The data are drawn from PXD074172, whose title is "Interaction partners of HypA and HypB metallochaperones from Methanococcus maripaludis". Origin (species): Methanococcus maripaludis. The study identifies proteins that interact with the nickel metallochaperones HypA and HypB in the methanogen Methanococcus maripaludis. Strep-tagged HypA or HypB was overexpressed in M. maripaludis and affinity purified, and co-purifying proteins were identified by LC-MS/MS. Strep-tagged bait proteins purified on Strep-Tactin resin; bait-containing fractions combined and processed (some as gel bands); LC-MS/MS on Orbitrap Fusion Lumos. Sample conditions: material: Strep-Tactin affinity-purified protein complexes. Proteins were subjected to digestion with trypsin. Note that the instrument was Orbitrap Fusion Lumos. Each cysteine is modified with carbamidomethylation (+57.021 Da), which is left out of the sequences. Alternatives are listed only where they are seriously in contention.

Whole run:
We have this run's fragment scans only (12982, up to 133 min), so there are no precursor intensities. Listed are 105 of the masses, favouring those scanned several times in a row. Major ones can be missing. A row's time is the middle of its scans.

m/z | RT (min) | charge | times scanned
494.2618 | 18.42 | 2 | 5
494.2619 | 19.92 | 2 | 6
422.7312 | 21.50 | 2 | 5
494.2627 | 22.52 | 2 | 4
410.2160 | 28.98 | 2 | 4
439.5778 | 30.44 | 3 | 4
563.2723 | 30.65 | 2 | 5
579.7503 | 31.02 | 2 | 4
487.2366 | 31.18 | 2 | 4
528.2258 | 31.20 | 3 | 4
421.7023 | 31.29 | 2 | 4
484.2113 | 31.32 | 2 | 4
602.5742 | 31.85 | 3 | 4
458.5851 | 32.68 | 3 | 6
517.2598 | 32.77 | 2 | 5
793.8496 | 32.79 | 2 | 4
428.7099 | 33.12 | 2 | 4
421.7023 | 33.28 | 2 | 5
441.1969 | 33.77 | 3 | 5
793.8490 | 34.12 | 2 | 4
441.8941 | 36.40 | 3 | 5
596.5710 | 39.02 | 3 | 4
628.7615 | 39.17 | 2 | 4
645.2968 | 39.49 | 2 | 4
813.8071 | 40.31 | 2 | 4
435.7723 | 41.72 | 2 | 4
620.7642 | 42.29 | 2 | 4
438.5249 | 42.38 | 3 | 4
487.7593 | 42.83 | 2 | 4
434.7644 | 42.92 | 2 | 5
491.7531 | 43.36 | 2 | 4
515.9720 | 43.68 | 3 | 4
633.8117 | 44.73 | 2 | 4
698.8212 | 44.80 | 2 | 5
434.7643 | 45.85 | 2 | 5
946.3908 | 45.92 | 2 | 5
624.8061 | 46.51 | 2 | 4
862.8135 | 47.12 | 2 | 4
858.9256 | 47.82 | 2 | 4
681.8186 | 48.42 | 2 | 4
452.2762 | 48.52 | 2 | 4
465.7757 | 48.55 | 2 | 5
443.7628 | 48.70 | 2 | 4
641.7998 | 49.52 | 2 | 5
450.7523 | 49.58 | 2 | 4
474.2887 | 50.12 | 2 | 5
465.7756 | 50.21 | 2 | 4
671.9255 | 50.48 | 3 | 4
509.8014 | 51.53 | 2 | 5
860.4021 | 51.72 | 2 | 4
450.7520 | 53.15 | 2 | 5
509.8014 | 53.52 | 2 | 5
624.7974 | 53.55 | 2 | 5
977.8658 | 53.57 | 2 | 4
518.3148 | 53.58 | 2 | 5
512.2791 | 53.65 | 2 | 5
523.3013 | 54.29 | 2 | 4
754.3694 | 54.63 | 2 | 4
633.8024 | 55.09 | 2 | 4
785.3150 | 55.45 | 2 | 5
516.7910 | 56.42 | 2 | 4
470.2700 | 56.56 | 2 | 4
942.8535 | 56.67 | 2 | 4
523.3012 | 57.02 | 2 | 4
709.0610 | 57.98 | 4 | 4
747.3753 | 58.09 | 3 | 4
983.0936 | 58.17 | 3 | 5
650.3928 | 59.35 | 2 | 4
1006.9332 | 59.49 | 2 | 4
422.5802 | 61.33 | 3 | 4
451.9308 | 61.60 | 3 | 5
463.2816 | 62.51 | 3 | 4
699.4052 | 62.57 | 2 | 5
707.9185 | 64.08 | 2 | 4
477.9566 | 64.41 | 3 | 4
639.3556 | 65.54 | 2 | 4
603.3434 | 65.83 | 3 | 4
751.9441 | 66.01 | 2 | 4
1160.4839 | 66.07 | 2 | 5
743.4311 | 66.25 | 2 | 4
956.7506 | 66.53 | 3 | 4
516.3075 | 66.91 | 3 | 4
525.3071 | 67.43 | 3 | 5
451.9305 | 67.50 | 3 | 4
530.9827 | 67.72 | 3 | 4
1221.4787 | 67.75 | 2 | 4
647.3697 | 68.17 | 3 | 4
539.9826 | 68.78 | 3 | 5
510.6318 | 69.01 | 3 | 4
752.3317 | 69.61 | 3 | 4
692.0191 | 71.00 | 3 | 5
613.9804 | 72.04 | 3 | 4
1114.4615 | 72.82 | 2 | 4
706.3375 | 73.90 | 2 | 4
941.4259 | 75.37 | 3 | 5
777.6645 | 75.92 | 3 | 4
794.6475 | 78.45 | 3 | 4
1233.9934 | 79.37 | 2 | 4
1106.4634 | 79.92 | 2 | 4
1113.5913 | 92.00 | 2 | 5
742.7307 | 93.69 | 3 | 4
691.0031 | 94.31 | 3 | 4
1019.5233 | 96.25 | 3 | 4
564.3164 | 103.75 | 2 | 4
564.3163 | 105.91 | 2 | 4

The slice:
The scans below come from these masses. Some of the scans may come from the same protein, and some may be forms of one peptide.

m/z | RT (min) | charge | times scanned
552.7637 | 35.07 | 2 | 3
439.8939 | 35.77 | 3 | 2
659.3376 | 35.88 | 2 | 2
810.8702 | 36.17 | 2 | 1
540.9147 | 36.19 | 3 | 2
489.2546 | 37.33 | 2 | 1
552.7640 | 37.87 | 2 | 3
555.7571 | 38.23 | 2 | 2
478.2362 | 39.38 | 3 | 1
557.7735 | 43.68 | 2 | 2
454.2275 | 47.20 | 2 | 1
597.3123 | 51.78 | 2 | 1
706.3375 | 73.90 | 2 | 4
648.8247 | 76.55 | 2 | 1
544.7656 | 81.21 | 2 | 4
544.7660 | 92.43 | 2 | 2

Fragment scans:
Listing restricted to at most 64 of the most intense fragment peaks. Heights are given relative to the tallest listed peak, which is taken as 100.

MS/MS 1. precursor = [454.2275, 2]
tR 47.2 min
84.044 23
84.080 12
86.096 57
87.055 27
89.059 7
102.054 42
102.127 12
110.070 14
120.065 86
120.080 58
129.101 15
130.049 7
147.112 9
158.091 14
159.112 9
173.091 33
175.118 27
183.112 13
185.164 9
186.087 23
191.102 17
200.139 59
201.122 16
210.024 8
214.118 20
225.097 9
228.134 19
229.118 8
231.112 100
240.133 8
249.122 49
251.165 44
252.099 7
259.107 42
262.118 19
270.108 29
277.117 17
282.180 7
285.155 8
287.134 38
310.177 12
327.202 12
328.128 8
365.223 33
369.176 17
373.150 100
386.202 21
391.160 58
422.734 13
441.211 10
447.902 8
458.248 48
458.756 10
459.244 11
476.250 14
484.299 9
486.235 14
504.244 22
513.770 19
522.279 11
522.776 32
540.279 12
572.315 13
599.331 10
Candidates, best first:
* EFNIVNAT (prob. 98%)
Ions assigned: 84.04 E-H2O immonium | 86.10 L/I immonium | 87.06 N immonium | 102.05 a1 | 120.07 y1 | 120.08 F immonium | 158.09 int(NA-CO) | 173.09 y2-H2O | 186.09 int(NA) | 191.10 y2 | 200.14 int(NI-CO) | 214.12 int(VN) | 228.13 int(NI) | 249.12 a2 | 259.11 b2-H2O | 262.12 int(FN) | 277.12 b2 | 285.16 int(VNA) | 287.13 y3-H2O | 327.20 int(NIV) | 373.15 b3-H2O | 386.20 y4-H2O | 391.16 b3 | 476.25 a4 | 486.24 b4-H2O | 504.24 b4

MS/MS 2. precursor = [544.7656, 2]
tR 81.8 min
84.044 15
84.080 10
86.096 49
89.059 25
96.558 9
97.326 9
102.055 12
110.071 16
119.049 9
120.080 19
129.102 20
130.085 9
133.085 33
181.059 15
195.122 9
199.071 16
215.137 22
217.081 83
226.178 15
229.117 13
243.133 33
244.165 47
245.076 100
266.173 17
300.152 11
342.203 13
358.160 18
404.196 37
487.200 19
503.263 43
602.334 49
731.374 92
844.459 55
Candidates, best first:
* DELEVVCPK (prob. 99%)
Ions assigned: 84.04 E-H2O immonium | 84.08 K-NH3 immonium | 86.10 L/I immonium | 102.06 E immonium | 129.10 y1-H2O | 130.09 y1-NH3 | 215.14 int(EL-CO) | 217.08 a2 | 229.12 int(EV) | 243.13 int(EL) | 244.17 y2 | 245.08 b2 | 342.20 int(LEV) | 358.16 b3 | 404.20 y3 | 487.20 b4 | 503.26 y4 | 602.33 y5 | 731.37 y6 | 844.46 y7

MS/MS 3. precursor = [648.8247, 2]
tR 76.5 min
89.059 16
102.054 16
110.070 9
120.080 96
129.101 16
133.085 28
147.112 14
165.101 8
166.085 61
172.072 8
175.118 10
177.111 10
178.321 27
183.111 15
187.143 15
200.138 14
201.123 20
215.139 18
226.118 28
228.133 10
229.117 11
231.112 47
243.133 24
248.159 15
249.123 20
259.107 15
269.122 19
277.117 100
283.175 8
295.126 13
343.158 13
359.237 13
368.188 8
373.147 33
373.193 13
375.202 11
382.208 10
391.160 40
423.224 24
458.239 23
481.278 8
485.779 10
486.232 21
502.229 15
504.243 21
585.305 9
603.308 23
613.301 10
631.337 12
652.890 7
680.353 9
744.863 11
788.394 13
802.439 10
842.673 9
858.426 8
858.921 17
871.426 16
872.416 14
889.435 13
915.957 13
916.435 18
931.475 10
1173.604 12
Compared with scan 1, the neutral mass is about 389.19 Da heavier. The peaks in common include scan 1's b2, b3 and b4.
Candidates, best first:
* EFNIVNATIEF (prob. 99%)
Ions assigned: 102.05 a1 | 120.08 F immonium | 166.09 y1 | 187.14 int(TI-CO) | 200.14 int(NI-CO) | 215.14 int(TI) | 228.13 int(NI) | 243.13 int(IE) | 249.12 a2 | 259.11 b2-H2O | 277.12 b2 | 295.13 y2 | 373.15 b3-H2O | 375.20 int(FNI) | 391.16 b3 | 486.23 b4-H2O | 504.24 b4 | 585.31 b5-H2O | 603.31 b5 | 788.39 b7 | 871.43 b8-H2O | 872.42 b8-NH3 | 889.44 b8

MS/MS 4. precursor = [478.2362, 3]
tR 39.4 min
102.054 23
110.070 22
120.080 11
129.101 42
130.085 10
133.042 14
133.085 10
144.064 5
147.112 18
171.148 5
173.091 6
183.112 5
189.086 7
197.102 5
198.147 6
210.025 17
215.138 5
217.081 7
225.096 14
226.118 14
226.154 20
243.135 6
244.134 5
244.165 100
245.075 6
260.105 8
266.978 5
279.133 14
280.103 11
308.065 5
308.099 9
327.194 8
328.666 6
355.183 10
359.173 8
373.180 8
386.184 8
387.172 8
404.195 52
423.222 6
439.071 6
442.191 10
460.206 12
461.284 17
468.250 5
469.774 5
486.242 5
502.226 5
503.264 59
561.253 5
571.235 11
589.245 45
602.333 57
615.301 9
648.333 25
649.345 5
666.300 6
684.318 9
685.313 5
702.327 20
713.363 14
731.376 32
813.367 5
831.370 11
Relative to scan 2, the neutral mass is about 344.17 Da heavier. The peaks in common include that scan's y2, y3, y4, y5 and y6. Moved by the same mass: scan 2's b2 to 589.25 (b5 here), b3 to 702.33 (b6 here), b4 to 831.37 (b7 here).
Candidates, best first:
* DTKDELEVVCPK (prob. 99%)
Ions assigned: 102.05 E immonium | 129.10 y1-H2O | 130.09 y1-NH3 | 133.04 C(cam) immonium | 147.11 y1 | 173.09 b3²⁺ | 189.09 a2 | 215.14 int(EL-CO) | 217.08 b2 | 226.15 y2-H2O | 243.14 int(EL) | 244.17 y2 | 245.08 int(DE) | 260.11 int(VC) | 359.17 int(VVC) | 386.18 y3-H2O | 387.17 y3-NH3 | 404.20 y3 | 442.19 b4-H2O | 460.21 b4 | 486.24 y4-NH3 | 503.26 y4 | 561.25 a5 | 571.24 b5-H2O | 589.25 b5 | 602.33 y5 | 684.32 b6-H2O | 702.33 b6 | 713.36 y6-H2O | 731.38 y6 | 813.37 b7-H2O | 831.37 b7

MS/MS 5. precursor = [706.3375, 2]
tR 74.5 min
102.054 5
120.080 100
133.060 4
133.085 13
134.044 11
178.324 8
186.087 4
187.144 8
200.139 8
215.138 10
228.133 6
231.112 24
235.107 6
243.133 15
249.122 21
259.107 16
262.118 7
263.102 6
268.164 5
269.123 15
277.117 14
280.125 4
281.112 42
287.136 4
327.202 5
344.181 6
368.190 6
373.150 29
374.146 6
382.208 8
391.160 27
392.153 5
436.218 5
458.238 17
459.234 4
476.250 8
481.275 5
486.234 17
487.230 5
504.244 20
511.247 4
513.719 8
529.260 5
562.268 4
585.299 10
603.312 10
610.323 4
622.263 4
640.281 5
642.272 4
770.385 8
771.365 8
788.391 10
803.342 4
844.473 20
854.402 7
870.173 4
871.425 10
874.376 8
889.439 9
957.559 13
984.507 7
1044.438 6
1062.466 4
Compared with scan 3, this peptide measures about 115.03 Da heavier. Recurring here: that scan's b2, b3, b4, b5, b7 and b8. Moved by the same mass: that scan's y1 to 281.11 (y2 here).
Candidates, best first:
* EFNIVNATIEFD (prob. 99%)
Ions assigned: 102.05 a1 | 120.08 F immonium | 134.04 y1 | 186.09 int(NA) | 187.14 int(TI-CO) | 200.14 int(NI-CO) | 215.14 int(TI) | 228.13 int(NI) | 243.13 int(IE) | 249.12 a2 | 259.11 b2-H2O | 262.12 int(FN) | 263.10 y2-H2O | 269.12 int(NAT-H2O) | 277.12 b2 | 281.11 y2 | 287.14 int(NAT) | 327.20 int(NIV) | 344.18 int(TIE) | 373.15 b3-H2O | 391.16 b3 | 476.25 a4 | 486.23 b4-H2O | 504.24 b4 | 585.30 b5-H2O | 603.31 b5 | 770.39 b7-H2O | 771.37 b7-NH3 | 788.39 b7 | 871.43 b8-H2O | 889.44 b8 | 984.51 b9-H2O

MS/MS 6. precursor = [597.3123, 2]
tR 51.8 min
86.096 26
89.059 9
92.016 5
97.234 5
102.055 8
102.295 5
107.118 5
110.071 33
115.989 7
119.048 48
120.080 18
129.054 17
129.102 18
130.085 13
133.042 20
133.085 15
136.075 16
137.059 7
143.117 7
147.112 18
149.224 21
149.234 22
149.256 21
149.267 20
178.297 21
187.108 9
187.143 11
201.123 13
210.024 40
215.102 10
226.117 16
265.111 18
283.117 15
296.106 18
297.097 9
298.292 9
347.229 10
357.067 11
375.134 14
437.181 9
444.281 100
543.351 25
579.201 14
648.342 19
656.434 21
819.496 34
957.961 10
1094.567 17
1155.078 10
Candidates, best first:
* VDCYLVPSLK (prob. 99%)
Ions assigned: 86.10 L/I immonium | 129.10 y1-H2O | 130.09 y1-NH3 | 133.04 C(cam) immonium | 136.08 Y immonium | 147.11 y1 | 187.11 a2 | 215.10 b2 | 347.23 y3 | 375.13 b3 | 444.28 y4 | 543.35 y5 | 656.43 y6 | 819.50 y7 | 1094.57 y9

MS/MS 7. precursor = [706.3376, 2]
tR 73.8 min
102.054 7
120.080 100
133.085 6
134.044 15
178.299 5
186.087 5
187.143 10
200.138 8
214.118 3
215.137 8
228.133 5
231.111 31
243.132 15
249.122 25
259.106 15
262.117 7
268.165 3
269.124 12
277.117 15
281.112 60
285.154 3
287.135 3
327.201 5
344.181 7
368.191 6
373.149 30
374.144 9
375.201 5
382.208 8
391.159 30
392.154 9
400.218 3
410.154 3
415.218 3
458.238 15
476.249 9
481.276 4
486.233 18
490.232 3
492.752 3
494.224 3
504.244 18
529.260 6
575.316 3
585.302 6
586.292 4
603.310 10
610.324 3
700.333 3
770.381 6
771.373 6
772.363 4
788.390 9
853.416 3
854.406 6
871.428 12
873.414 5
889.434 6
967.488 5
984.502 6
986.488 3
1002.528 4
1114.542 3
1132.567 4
Same precursor as scan 5. Recurring here: that scan's b2, b3, b4, b5, b7, b8, y1 and y2.
Candidates, best first:
* EFNIVNATIEFD (prob. 99%)
Ions assigned: 102.05 a1 | 120.08 F immonium | 134.04 y1 | 186.09 int(NA) | 187.14 int(TI-CO) | 200.14 int(NI-CO) | 214.12 int(VN) | 215.14 int(TI) | 228.13 int(NI) | 243.13 int(IE) | 249.12 a2 | 259.11 b2-H2O | 262.12 int(FN) | 269.12 int(NAT-H2O) | 277.12 b2 | 281.11 y2 | 285.15 int(VNA) | 287.14 int(NAT) | 327.20 int(NIV) | 344.18 int(TIE) | 373.15 b3-H2O | 375.20 int(FNI) | 391.16 b3 | 400.22 int(NATI) | 410.15 y3 | 415.22 int(ATIE) | 476.25 a4 | 486.23 b4-H2O | 504.24 b4 | 575.32 a5 | 585.30 b5-H2O | 603.31 b5 | 700.33 b6-NH3 | 770.38 b7-H2O | 788.39 b7 | 871.43 b8-H2O | 889.43 b8 | 984.50 b9-H2O | 1002.53 b9 | 1114.54 b10-NH3

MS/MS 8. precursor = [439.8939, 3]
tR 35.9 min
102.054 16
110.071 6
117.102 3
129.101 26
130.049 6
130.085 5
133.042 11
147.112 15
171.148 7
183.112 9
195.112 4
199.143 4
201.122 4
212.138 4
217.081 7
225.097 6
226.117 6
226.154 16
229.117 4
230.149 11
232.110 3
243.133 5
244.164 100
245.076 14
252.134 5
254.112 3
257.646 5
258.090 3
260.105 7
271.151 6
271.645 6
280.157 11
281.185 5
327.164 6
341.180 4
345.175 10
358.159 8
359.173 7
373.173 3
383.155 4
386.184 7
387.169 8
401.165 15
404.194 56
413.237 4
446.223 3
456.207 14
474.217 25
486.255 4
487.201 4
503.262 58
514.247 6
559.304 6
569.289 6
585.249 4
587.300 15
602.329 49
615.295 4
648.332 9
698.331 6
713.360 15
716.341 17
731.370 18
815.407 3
Compared with scan 4, the neutral mass is about 115.03 Da lighter. Recurring here: that scan's y1, y2, y3, y4, y5 and y6. Shifted by that mass: that scan's b4 to 345.18 (b3 here), b5 to 474.22 (b4 here), b6 to 587.30 (b5 here), b7 to 716.34 (b6 here).
Candidates, best first:
* TKDELEVVCPK (prob. 99%)
Ions assigned: 102.05 E immonium | 129.10 y1-H2O | 130.09 y1-NH3 | 133.04 C(cam) immonium | 147.11 y1 | 171.15 int(VV-CO) | 199.14 int(VV) | 201.12 int(EV-CO) | 212.14 b2-H2O | 217.08 int(DE-CO) | 226.15 y2-H2O | 229.12 int(EV) | 230.15 b2 | 232.11 int(VC-CO) | 243.13 int(EL) | 244.16 y2 | 245.08 int(DE) | 252.13 y4²⁺ | 258.09 int(CP) | 260.11 int(VC) | 327.16 b3-H2O | 345.18 b3 | 358.16 int(DEL) | 359.17 int(VVC) | 386.18 y3-H2O | 387.17 y3-NH3 | 404.19 y3 | 446.22 a4 | 456.21 b4-H2O | 474.22 b4 | 486.26 int(KDEL) | 487.20 int(DELE) | 503.26 y4 | 559.30 a5 | 569.29 b5-H2O | 587.30 b5 | 602.33 y5 | 698.33 b6-H2O | 713.36 y6-H2O | 716.34 b6 | 731.37 y6 | 815.41 b7

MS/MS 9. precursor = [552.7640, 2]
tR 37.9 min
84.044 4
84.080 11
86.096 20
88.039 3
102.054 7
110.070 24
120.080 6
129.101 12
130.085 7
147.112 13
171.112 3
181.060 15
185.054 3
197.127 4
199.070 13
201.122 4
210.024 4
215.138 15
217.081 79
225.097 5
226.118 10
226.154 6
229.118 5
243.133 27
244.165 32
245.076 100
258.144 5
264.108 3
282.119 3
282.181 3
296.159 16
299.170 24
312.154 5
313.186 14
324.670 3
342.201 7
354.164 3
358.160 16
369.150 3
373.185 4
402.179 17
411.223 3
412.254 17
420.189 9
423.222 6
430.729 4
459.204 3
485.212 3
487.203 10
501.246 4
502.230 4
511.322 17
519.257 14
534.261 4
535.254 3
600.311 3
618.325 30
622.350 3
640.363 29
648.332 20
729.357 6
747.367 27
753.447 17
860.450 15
Against scan 2, the neutral mass is about 16.00 Da heavier. Recurring here: scan 2's b2, b3 and b4. Moved by the same mass: scan 2's y3 to 420.19, y4 to 519.26, y5 to 618.33, y6 to 747.37, y7 to 860.45.
Candidates, best first:
* DELEVVCP(+15.99)K (prob. 70%)
Ions assigned: 84.04 E-H2O immonium | 84.08 K-NH3 immonium | 86.10 L/I immonium | 88.04 a1 | 102.05 E immonium | 129.10 y1-H2O | 130.09 y1-NH3 | 147.11 y1 | 201.12 int(EV-CO) | 217.08 a2 | 229.12 int(EV) | 243.13 y2-NH3 | 245.08 b2 | 342.20 int(LEV) | 358.16 b3 | 402.18 y3-H2O | 420.19 y3 | 430.73 y7²⁺ | 459.20 a4 | 487.20 b4 | 501.25 y4-H2O | 502.23 y4-NH3 | 519.26 y4 | 618.33 y5 | 729.36 y6-H2O | 747.37 y6 | 860.45 y7

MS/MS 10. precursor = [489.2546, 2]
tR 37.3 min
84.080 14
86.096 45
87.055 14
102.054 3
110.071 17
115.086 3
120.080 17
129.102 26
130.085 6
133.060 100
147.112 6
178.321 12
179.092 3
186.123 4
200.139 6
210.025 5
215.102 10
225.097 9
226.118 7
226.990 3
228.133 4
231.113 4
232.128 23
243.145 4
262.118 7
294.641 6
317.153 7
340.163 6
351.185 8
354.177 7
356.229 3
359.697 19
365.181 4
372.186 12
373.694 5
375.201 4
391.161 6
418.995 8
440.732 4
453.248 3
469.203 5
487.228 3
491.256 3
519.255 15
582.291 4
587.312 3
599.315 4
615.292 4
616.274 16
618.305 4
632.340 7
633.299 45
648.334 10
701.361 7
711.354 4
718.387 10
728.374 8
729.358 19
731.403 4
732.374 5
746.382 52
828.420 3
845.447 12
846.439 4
Candidates, best first:
* GGKEFNIVN (prob. 99%)
Ions assigned: 84.08 K-NH3 immonium | 86.10 L/I immonium | 87.06 a2 | 102.05 E immonium | 120.08 F immonium | 133.06 y1 | 186.12 int(GK) | 200.14 int(NI-CO) | 215.10 y2-NH3 | 226.12 b3-NH3 | 228.13 int(NI) | 232.13 y2 | 243.15 b3 | 262.12 int(FN) | 317.15 b6²⁺ | 354.18 b4-H2O | 365.18 b7-NH3²⁺ | 372.19 b4 | 373.69 b7²⁺ | 375.20 int(FNI) | 391.16 int(EFN) | 491.26 a5 | 519.26 b5 | 615.29 b6-H2O | 616.27 b6-NH3 | 633.30 b6 | 718.39 a7 | 728.37 b7-H2O | 729.36 b7-NH3 | 746.38 b7 | 828.42 b8-NH3 | 845.45 b8 | 846.44 y7-NH3

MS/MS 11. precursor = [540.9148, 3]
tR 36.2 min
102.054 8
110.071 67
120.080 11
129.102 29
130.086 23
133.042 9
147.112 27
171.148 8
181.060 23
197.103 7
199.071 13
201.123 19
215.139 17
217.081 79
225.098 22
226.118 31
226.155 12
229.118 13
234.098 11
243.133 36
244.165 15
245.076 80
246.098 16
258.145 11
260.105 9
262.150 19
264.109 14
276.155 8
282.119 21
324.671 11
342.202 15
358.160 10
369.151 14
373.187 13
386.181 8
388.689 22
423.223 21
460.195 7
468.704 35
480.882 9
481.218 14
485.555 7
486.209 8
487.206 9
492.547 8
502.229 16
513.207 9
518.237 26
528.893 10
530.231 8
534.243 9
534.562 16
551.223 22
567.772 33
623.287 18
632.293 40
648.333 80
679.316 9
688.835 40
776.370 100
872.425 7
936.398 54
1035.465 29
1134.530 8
Against scan 2, the neutral mass is about 532.21 Da heavier. The peaks in common include that scan's b2, b3 and b4. Shifted by that mass: that scan's y2 to 776.37 (y6 here), y3 to 936.40 (y7 here), y4 to 1035.47 (y8 here), y5 to 1134.53 (y9 here).
Candidates, best first:
* DELEVVCPKCESR (prob. 99%)
Ions assigned: 102.05 E immonium | 133.04 C(cam) immonium | 201.12 int(EV-CO) | 215.14 int(EL-CO) | 217.08 a2 | 226.16 int(PK) | 229.12 int(EV) | 243.13 int(EL) | 245.08 b2 | 260.11 int(VC) | 262.15 y2 | 342.20 int(LEV) | 358.16 b3 | 388.69 y6²⁺ | 460.20 y7-NH3²⁺ | 468.70 y7²⁺ | 487.21 b4 | 518.24 y8²⁺ | 551.22 y4 | 567.77 y9²⁺ | 623.29 y10-H2O²⁺ | 632.29 y10²⁺ | 679.32 y5 | 688.84 y11²⁺ | 776.37 y6 | 936.40 y7 | 1035.47 y8 | 1134.53 y9

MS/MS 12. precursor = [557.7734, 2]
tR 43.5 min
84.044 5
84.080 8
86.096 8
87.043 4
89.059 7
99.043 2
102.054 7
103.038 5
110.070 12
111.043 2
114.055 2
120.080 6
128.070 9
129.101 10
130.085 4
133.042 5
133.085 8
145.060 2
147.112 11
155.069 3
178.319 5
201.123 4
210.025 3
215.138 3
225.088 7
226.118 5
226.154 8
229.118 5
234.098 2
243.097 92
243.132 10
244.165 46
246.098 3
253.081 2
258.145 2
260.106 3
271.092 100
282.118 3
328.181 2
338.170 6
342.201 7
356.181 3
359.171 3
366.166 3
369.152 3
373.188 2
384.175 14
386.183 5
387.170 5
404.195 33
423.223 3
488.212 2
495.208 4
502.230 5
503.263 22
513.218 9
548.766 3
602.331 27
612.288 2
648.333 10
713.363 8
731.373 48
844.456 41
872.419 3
Against scan 2, the neutral mass is about 26.02 Da heavier. Shared peaks include scan 2's y2, y3, y4, y5, y6 and y7. Moved by the same mass: scan 2's b2 to 271.09, b3 to 384.18, b4 to 513.22.
Candidates, best first:
* (+26.02)-DELEVVCPK (prob. 80%)
Ions assigned: 84.04 E-H2O immonium | 84.08 K-NH3 immonium | 86.10 L/I immonium | 102.05 E immonium | 114.06 a1 | 129.10 y1-H2O | 130.09 y1-NH3 | 133.04 C(cam) immonium | 147.11 y1 | 201.12 int(EV-CO) | 215.14 int(EL-CO) | 226.15 y2-H2O | 229.12 int(EV) | 243.10 a2 | 243.13 int(EL) | 244.17 y2 | 253.08 b2-H2O | 260.11 int(VC) | 271.09 b2 | 342.20 int(LEV) | 356.18 a3 | 359.17 int(VVC) | 366.17 b3-H2O | 384.18 b3 | 386.18 y3-H2O | 387.17 y3-NH3 | 404.20 y3 | 495.21 b4-H2O | 503.26 y4 | 513.22 b4 | 548.77 precursor-H2O²⁺ | 602.33 y5 | 612.29 b5 | 713.36 y6-H2O | 731.37 y6 | 844.46 y7

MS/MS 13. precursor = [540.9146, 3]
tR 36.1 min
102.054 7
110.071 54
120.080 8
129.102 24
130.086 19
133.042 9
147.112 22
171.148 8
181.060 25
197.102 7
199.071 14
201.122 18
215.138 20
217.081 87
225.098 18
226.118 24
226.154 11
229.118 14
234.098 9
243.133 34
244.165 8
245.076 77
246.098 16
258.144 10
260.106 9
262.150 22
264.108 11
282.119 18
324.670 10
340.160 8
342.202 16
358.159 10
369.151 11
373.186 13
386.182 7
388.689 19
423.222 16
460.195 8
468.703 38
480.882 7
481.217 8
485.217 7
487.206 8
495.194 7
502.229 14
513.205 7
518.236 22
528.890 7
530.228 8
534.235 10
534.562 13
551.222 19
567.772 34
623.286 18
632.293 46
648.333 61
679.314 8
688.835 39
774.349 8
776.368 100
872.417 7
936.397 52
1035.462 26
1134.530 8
The same precursor as scan 11 and at about the same time. The peaks in common include that scan's y7, y7²⁺, y8, y8²⁺, y9, y9²⁺, y10²⁺ and y11²⁺.
Candidates, best first:
* DELEVVCPKCESR (prob. 99%)
Ions assigned: 102.05 E immonium | 133.04 C(cam) immonium | 201.12 int(EV-CO) | 215.14 int(EL-CO) | 217.08 a2 | 226.15 int(PK) | 229.12 int(EV) | 243.13 int(EL) | 245.08 b2 | 260.11 int(VC) | 262.15 y2 | 340.16 y5²⁺ | 342.20 int(LEV) | 358.16 b3 | 373.19 y3-H2O | 386.18 int(CPK) | 388.69 y6²⁺ | 460.20 y7-NH3²⁺ | 468.70 y7²⁺ | 487.21 b4 | 518.24 y8²⁺ | 551.22 y4 | 567.77 y9²⁺ | 623.29 y10-H2O²⁺ | 632.29 y10²⁺ | 679.31 y5 | 688.84 y11²⁺ | 776.37 y6 | 936.40 y7 | 1035.46 y8 | 1134.53 y9

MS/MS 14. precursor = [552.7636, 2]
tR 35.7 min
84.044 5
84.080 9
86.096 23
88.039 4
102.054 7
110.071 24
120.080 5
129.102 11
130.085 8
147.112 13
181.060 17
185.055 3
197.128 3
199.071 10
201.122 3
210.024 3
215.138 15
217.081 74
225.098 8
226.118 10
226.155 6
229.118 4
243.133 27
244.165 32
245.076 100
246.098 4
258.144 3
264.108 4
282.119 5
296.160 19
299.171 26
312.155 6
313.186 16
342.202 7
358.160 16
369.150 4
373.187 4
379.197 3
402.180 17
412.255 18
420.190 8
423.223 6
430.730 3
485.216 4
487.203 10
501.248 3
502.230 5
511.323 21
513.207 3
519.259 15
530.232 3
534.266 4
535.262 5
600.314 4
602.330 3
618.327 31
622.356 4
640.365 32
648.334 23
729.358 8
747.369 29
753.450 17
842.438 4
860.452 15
Compared with scan 2, this peptide measures about 16.00 Da heavier. Recurring here: scan 2's b2, b3 and b4. Moved by the same mass: scan 2's y3 to 420.19, y4 to 519.26, y5 to 618.33, y6 to 747.37, y7 to 860.45.
Candidates, best first:
* DELEVVCP(+15.99)K (prob. 70%)
Ions assigned: 84.04 E-H2O immonium | 84.08 K-NH3 immonium | 86.10 L/I immonium | 88.04 a1 | 102.05 E immonium | 129.10 y1-H2O | 130.09 y1-NH3 | 147.11 y1 | 201.12 int(EV-CO) | 217.08 a2 | 229.12 int(EV) | 243.13 y2-NH3 | 245.08 b2 | 342.20 int(LEV) | 358.16 b3 | 402.18 y3-H2O | 420.19 y3 | 430.73 y7²⁺ | 487.20 b4 | 501.25 y4-H2O | 502.23 y4-NH3 | 519.26 y4 | 618.33 y5 | 729.36 y6-H2O | 747.37 y6 | 842.44 y7-H2O | 860.45 y7

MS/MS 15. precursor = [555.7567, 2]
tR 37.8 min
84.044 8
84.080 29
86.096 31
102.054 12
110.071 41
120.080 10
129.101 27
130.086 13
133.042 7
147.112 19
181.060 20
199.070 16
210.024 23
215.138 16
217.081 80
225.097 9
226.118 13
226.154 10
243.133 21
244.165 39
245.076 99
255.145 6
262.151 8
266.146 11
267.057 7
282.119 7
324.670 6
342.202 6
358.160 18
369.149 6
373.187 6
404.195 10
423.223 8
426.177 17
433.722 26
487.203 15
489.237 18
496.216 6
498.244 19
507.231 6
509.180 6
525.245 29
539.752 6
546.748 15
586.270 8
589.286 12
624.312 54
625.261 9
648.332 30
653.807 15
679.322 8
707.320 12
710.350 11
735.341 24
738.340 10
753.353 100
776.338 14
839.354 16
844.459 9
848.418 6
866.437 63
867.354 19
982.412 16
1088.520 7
Candidates, best first: no confident match

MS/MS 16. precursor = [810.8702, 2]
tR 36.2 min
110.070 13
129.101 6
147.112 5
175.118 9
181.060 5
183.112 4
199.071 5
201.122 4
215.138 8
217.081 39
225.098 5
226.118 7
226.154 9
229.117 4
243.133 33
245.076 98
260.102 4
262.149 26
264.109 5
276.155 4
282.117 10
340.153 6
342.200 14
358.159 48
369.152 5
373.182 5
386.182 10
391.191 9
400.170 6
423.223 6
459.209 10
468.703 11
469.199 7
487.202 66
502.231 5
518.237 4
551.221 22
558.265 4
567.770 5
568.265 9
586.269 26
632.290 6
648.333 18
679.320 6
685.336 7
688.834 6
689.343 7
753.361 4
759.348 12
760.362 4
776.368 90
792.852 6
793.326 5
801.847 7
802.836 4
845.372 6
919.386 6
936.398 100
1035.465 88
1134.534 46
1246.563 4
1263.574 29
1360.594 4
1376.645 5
The same neutral mass as scan 11, at another charge and at about the same time. Shared peaks include that scan's y7, y7²⁺, y8, y8²⁺, y9, y9²⁺, y10²⁺ and y11²⁺.
Candidates, best first:
* DELEVVCPKCESR (prob. 99%)
Ions assigned: 175.12 y1 | 201.12 int(EV-CO) | 215.14 int(EL-CO) | 217.08 a2 | 226.15 int(PK) | 229.12 int(EV) | 243.13 int(EL) | 245.08 b2 | 262.15 y2 | 342.20 int(LEV) | 358.16 b3 | 373.18 y3-H2O | 386.18 int(CPK) | 391.19 y3 | 459.21 a4 | 468.70 y7²⁺ | 487.20 b4 | 518.24 y8²⁺ | 551.22 y4 | 567.77 y9²⁺ | 586.27 b5 | 632.29 y10²⁺ | 679.32 y5 | 685.34 b6 | 688.83 y11²⁺ | 753.36 y12²⁺ | 759.35 y6-NH3 | 776.37 y6 | 845.37 b7 | 936.40 y7 | 1035.47 y8 | 1134.53 y9 | 1263.57 y10

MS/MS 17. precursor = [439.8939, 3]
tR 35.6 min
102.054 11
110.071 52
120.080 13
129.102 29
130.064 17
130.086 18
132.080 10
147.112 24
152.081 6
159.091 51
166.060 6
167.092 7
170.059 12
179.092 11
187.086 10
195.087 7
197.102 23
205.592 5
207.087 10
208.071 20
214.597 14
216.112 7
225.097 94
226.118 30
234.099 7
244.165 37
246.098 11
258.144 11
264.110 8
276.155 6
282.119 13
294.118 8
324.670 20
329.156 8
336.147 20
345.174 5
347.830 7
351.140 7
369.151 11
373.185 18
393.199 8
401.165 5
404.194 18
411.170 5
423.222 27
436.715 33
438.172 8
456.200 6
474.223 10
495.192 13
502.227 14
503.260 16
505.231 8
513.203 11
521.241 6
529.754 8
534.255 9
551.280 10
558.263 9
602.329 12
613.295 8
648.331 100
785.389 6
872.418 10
Same precursor as scan 8 and at about the same time. Shared peaks include that scan's b3, b4, y1, y2, y3, y4 and y5.
Candidates, best first:
* TKDELEVVCPK (prob. 90%)
Ions assigned: 102.05 E immonium | 129.10 y1-H2O | 130.09 y1-NH3 | 147.11 y1 | 244.17 y2 | 345.17 b3 | 404.19 y3 | 456.20 b4-H2O | 474.22 b4 | 503.26 y4 | 602.33 y5

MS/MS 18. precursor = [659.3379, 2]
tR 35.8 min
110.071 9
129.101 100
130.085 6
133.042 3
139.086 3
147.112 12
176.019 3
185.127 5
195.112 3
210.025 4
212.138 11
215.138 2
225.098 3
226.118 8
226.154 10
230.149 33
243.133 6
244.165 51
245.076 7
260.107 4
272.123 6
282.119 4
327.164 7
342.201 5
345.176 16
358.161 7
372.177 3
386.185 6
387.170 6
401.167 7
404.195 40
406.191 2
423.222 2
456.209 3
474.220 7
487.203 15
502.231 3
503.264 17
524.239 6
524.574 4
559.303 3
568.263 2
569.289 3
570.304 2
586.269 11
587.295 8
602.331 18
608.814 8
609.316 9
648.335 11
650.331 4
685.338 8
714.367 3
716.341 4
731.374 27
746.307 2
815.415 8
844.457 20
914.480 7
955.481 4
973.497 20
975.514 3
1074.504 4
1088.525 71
Same neutral mass as scan 8, in a different charge state and at about the same time. Recurring here: that scan's b6, b7, y1, y2, y3, y4, y5 and y6.
Candidates, best first:
* TKDELEVVCPK (prob. 99%)
Ions assigned: 129.10 y1-H2O | 130.09 y1-NH3 | 133.04 C(cam) immonium | 147.11 y1 | 212.14 b2-H2O | 215.14 int(EL-CO) | 226.15 y2-H2O | 230.15 b2 | 243.13 int(EL) | 244.17 y2 | 245.08 int(DE) | 260.11 int(VC) | 327.16 b3-H2O | 342.20 int(LEV) | 345.18 b3 | 358.16 int(DEL) | 372.18 int(ELE) | 386.19 y3-H2O | 387.17 y3-NH3 | 404.20 y3 | 456.21 b4-H2O | 474.22 b4 | 487.20 int(DELE) | 503.26 y4 | 569.29 b5-H2O | 602.33 y5 | 608.81 y10²⁺ | 609.32 y10²⁺ 13C | 650.33 precursor-H2O²⁺ | 716.34 b6 | 731.37 y6 | 815.42 b7 | 844.46 y7 | 914.48 b8 | 955.48 y8-H2O | 973.50 y8 | 1074.50 b9 | 1088.53 y9

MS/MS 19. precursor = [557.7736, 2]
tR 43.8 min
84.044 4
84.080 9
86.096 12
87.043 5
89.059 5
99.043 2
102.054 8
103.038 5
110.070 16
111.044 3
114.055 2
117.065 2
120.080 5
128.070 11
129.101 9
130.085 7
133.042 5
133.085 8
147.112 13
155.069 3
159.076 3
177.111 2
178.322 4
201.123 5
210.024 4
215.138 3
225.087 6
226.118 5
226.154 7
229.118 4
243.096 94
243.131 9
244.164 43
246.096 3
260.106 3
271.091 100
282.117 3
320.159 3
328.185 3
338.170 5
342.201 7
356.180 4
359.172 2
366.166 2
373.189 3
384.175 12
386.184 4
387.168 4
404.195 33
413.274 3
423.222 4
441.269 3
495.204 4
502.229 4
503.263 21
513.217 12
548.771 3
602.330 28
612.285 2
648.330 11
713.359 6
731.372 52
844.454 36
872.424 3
Relative to scan 2, this peptide measures about 26.02 Da heavier. The peaks in common include that scan's y2, y3, y4, y5, y6 and y7. Shifted by that mass: scan 2's b2 to 271.09, b3 to 384.18, b4 to 513.22.
Candidates, best first:
* (+26.02)-DELEVVCPK (prob. 80%)
Ions assigned: 84.04 E-H2O immonium | 84.08 K-NH3 immonium | 86.10 L/I immonium | 102.05 E immonium | 114.06 a1 | 129.10 y1-H2O | 130.09 y1-NH3 | 133.04 C(cam) immonium | 147.11 y1 | 201.12 int(EV-CO) | 215.14 int(EL-CO) | 226.15 y2-H2O | 229.12 int(EV) | 243.10 a2 | 243.13 int(EL) | 244.16 y2 | 260.11 int(VC) | 271.09 b2 | 328.19 int(EVV) | 342.20 int(LEV) | 356.18 a3 | 359.17 int(VVC) | 366.17 b3-H2O | 384.18 b3 | 386.18 y3-H2O | 387.17 y3-NH3 | 404.20 y3 | 441.27 int(LEVV) | 495.20 b4-H2O | 503.26 y4 | 513.22 b4 | 548.77 precursor-H2O²⁺ | 602.33 y5 | 612.29 b5 | 713.36 y6-H2O | 731.37 y6 | 844.45 y7

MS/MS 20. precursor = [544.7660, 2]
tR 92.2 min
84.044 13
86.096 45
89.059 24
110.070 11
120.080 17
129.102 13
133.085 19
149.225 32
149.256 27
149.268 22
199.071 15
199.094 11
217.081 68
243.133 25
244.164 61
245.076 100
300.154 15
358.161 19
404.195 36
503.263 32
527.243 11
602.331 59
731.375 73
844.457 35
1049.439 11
The same precursor as scan 2, but 10 min later. Shared peaks include that scan's b2, b3, y2, y3, y4, y5, y6 and y7.
Candidates, best first:
* DELEVVCPK (prob. 99%)
Ions assigned: 84.04 E-H2O immonium | 86.10 L/I immonium | 129.10 y1-H2O | 217.08 a2 | 243.13 int(EL) | 244.16 y2 | 245.08 b2 | 358.16 b3 | 404.20 y3 | 503.26 y4 | 602.33 y5 | 731.38 y6 | 844.46 y7

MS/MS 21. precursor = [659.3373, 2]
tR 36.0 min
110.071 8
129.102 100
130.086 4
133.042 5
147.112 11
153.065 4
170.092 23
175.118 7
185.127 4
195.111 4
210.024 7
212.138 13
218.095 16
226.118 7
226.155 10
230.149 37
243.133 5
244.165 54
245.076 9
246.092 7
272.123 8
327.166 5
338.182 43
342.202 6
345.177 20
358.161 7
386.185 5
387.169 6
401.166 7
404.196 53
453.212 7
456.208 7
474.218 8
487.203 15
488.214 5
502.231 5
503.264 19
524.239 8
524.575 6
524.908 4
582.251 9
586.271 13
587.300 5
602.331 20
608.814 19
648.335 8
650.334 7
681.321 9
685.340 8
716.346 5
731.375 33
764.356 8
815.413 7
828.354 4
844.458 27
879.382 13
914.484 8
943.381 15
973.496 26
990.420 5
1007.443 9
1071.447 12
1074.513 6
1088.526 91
Same neutral mass as scan 8, in a different charge state and at about the same time. The peaks in common include that scan's b6, b7, y1, y2, y3, y4, y5 and y6.
Candidates, best first:
* TKDELEVVCPK (prob. 99%)
Ions assigned: 129.10 y1-H2O | 130.09 y1-NH3 | 133.04 C(cam) immonium | 147.11 y1 | 212.14 b2-H2O | 226.16 y2-H2O | 230.15 b2 | 243.13 int(EL) | 244.17 y2 | 245.08 int(DE) | 327.17 b3-H2O | 342.20 int(LEV) | 345.18 b3 | 358.16 int(DEL) | 386.19 y3-H2O | 387.17 y3-NH3 | 404.20 y3 | 456.21 b4-H2O | 474.22 b4 | 487.20 int(DELE) | 488.21 int(EVVC) | 503.26 y4 | 587.30 b5 | 602.33 y5 | 608.81 y10²⁺ | 650.33 precursor-H2O²⁺ | 716.35 b6 | 731.38 y6 | 815.41 b7 | 844.46 y7 | 914.48 b8 | 973.50 y8 | 1074.51 b9 | 1088.53 y9

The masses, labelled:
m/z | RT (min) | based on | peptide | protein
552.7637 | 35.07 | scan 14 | DELEVVCP(+15.99)K (uncertain) | hypA, if the peptide is right
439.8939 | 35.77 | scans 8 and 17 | TKDELEVVCPK | hypA
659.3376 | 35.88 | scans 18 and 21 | TKDELEVVCPK | hypA
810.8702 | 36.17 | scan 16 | DELEVVCPKCESR | hypA
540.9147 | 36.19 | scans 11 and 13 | DELEVVCPKCESR | hypA
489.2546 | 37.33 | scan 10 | GGKEFNIVN | hypA
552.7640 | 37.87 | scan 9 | DELEVVCP(+15.99)K (uncertain) | hypA, if the peptide is right
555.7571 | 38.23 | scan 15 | unlabelled | -
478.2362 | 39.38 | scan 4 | DTKDELEVVCPK | hypA
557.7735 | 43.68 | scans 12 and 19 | (+26.02)-DELEVVCPK (uncertain) | hypA, if the peptide is right
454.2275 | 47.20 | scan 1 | EFNIVNAT | hypA
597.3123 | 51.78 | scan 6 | VDCYLVPSLK | Uncharacterized protein (A0A8T4H0H6)
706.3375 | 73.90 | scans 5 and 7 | EFNIVNATIEFD | hypA
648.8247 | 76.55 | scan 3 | EFNIVNATIEF | hypA
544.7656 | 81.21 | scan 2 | DELEVVCPK | hypA
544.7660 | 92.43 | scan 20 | DELEVVCPK | hypA

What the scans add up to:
- Scans 1, 2, 3, 4, 5, 7, 8, 10, 11, 13, 16, 17, 18, 20 and 21: 8 peptides of Hydrogenase maturation factor HypA (hypA, Q6M0H0). These scans cover residues 88-103 and 109-123 of its 126 residues. Scans 9, 12, 14 and 19 may belong here too.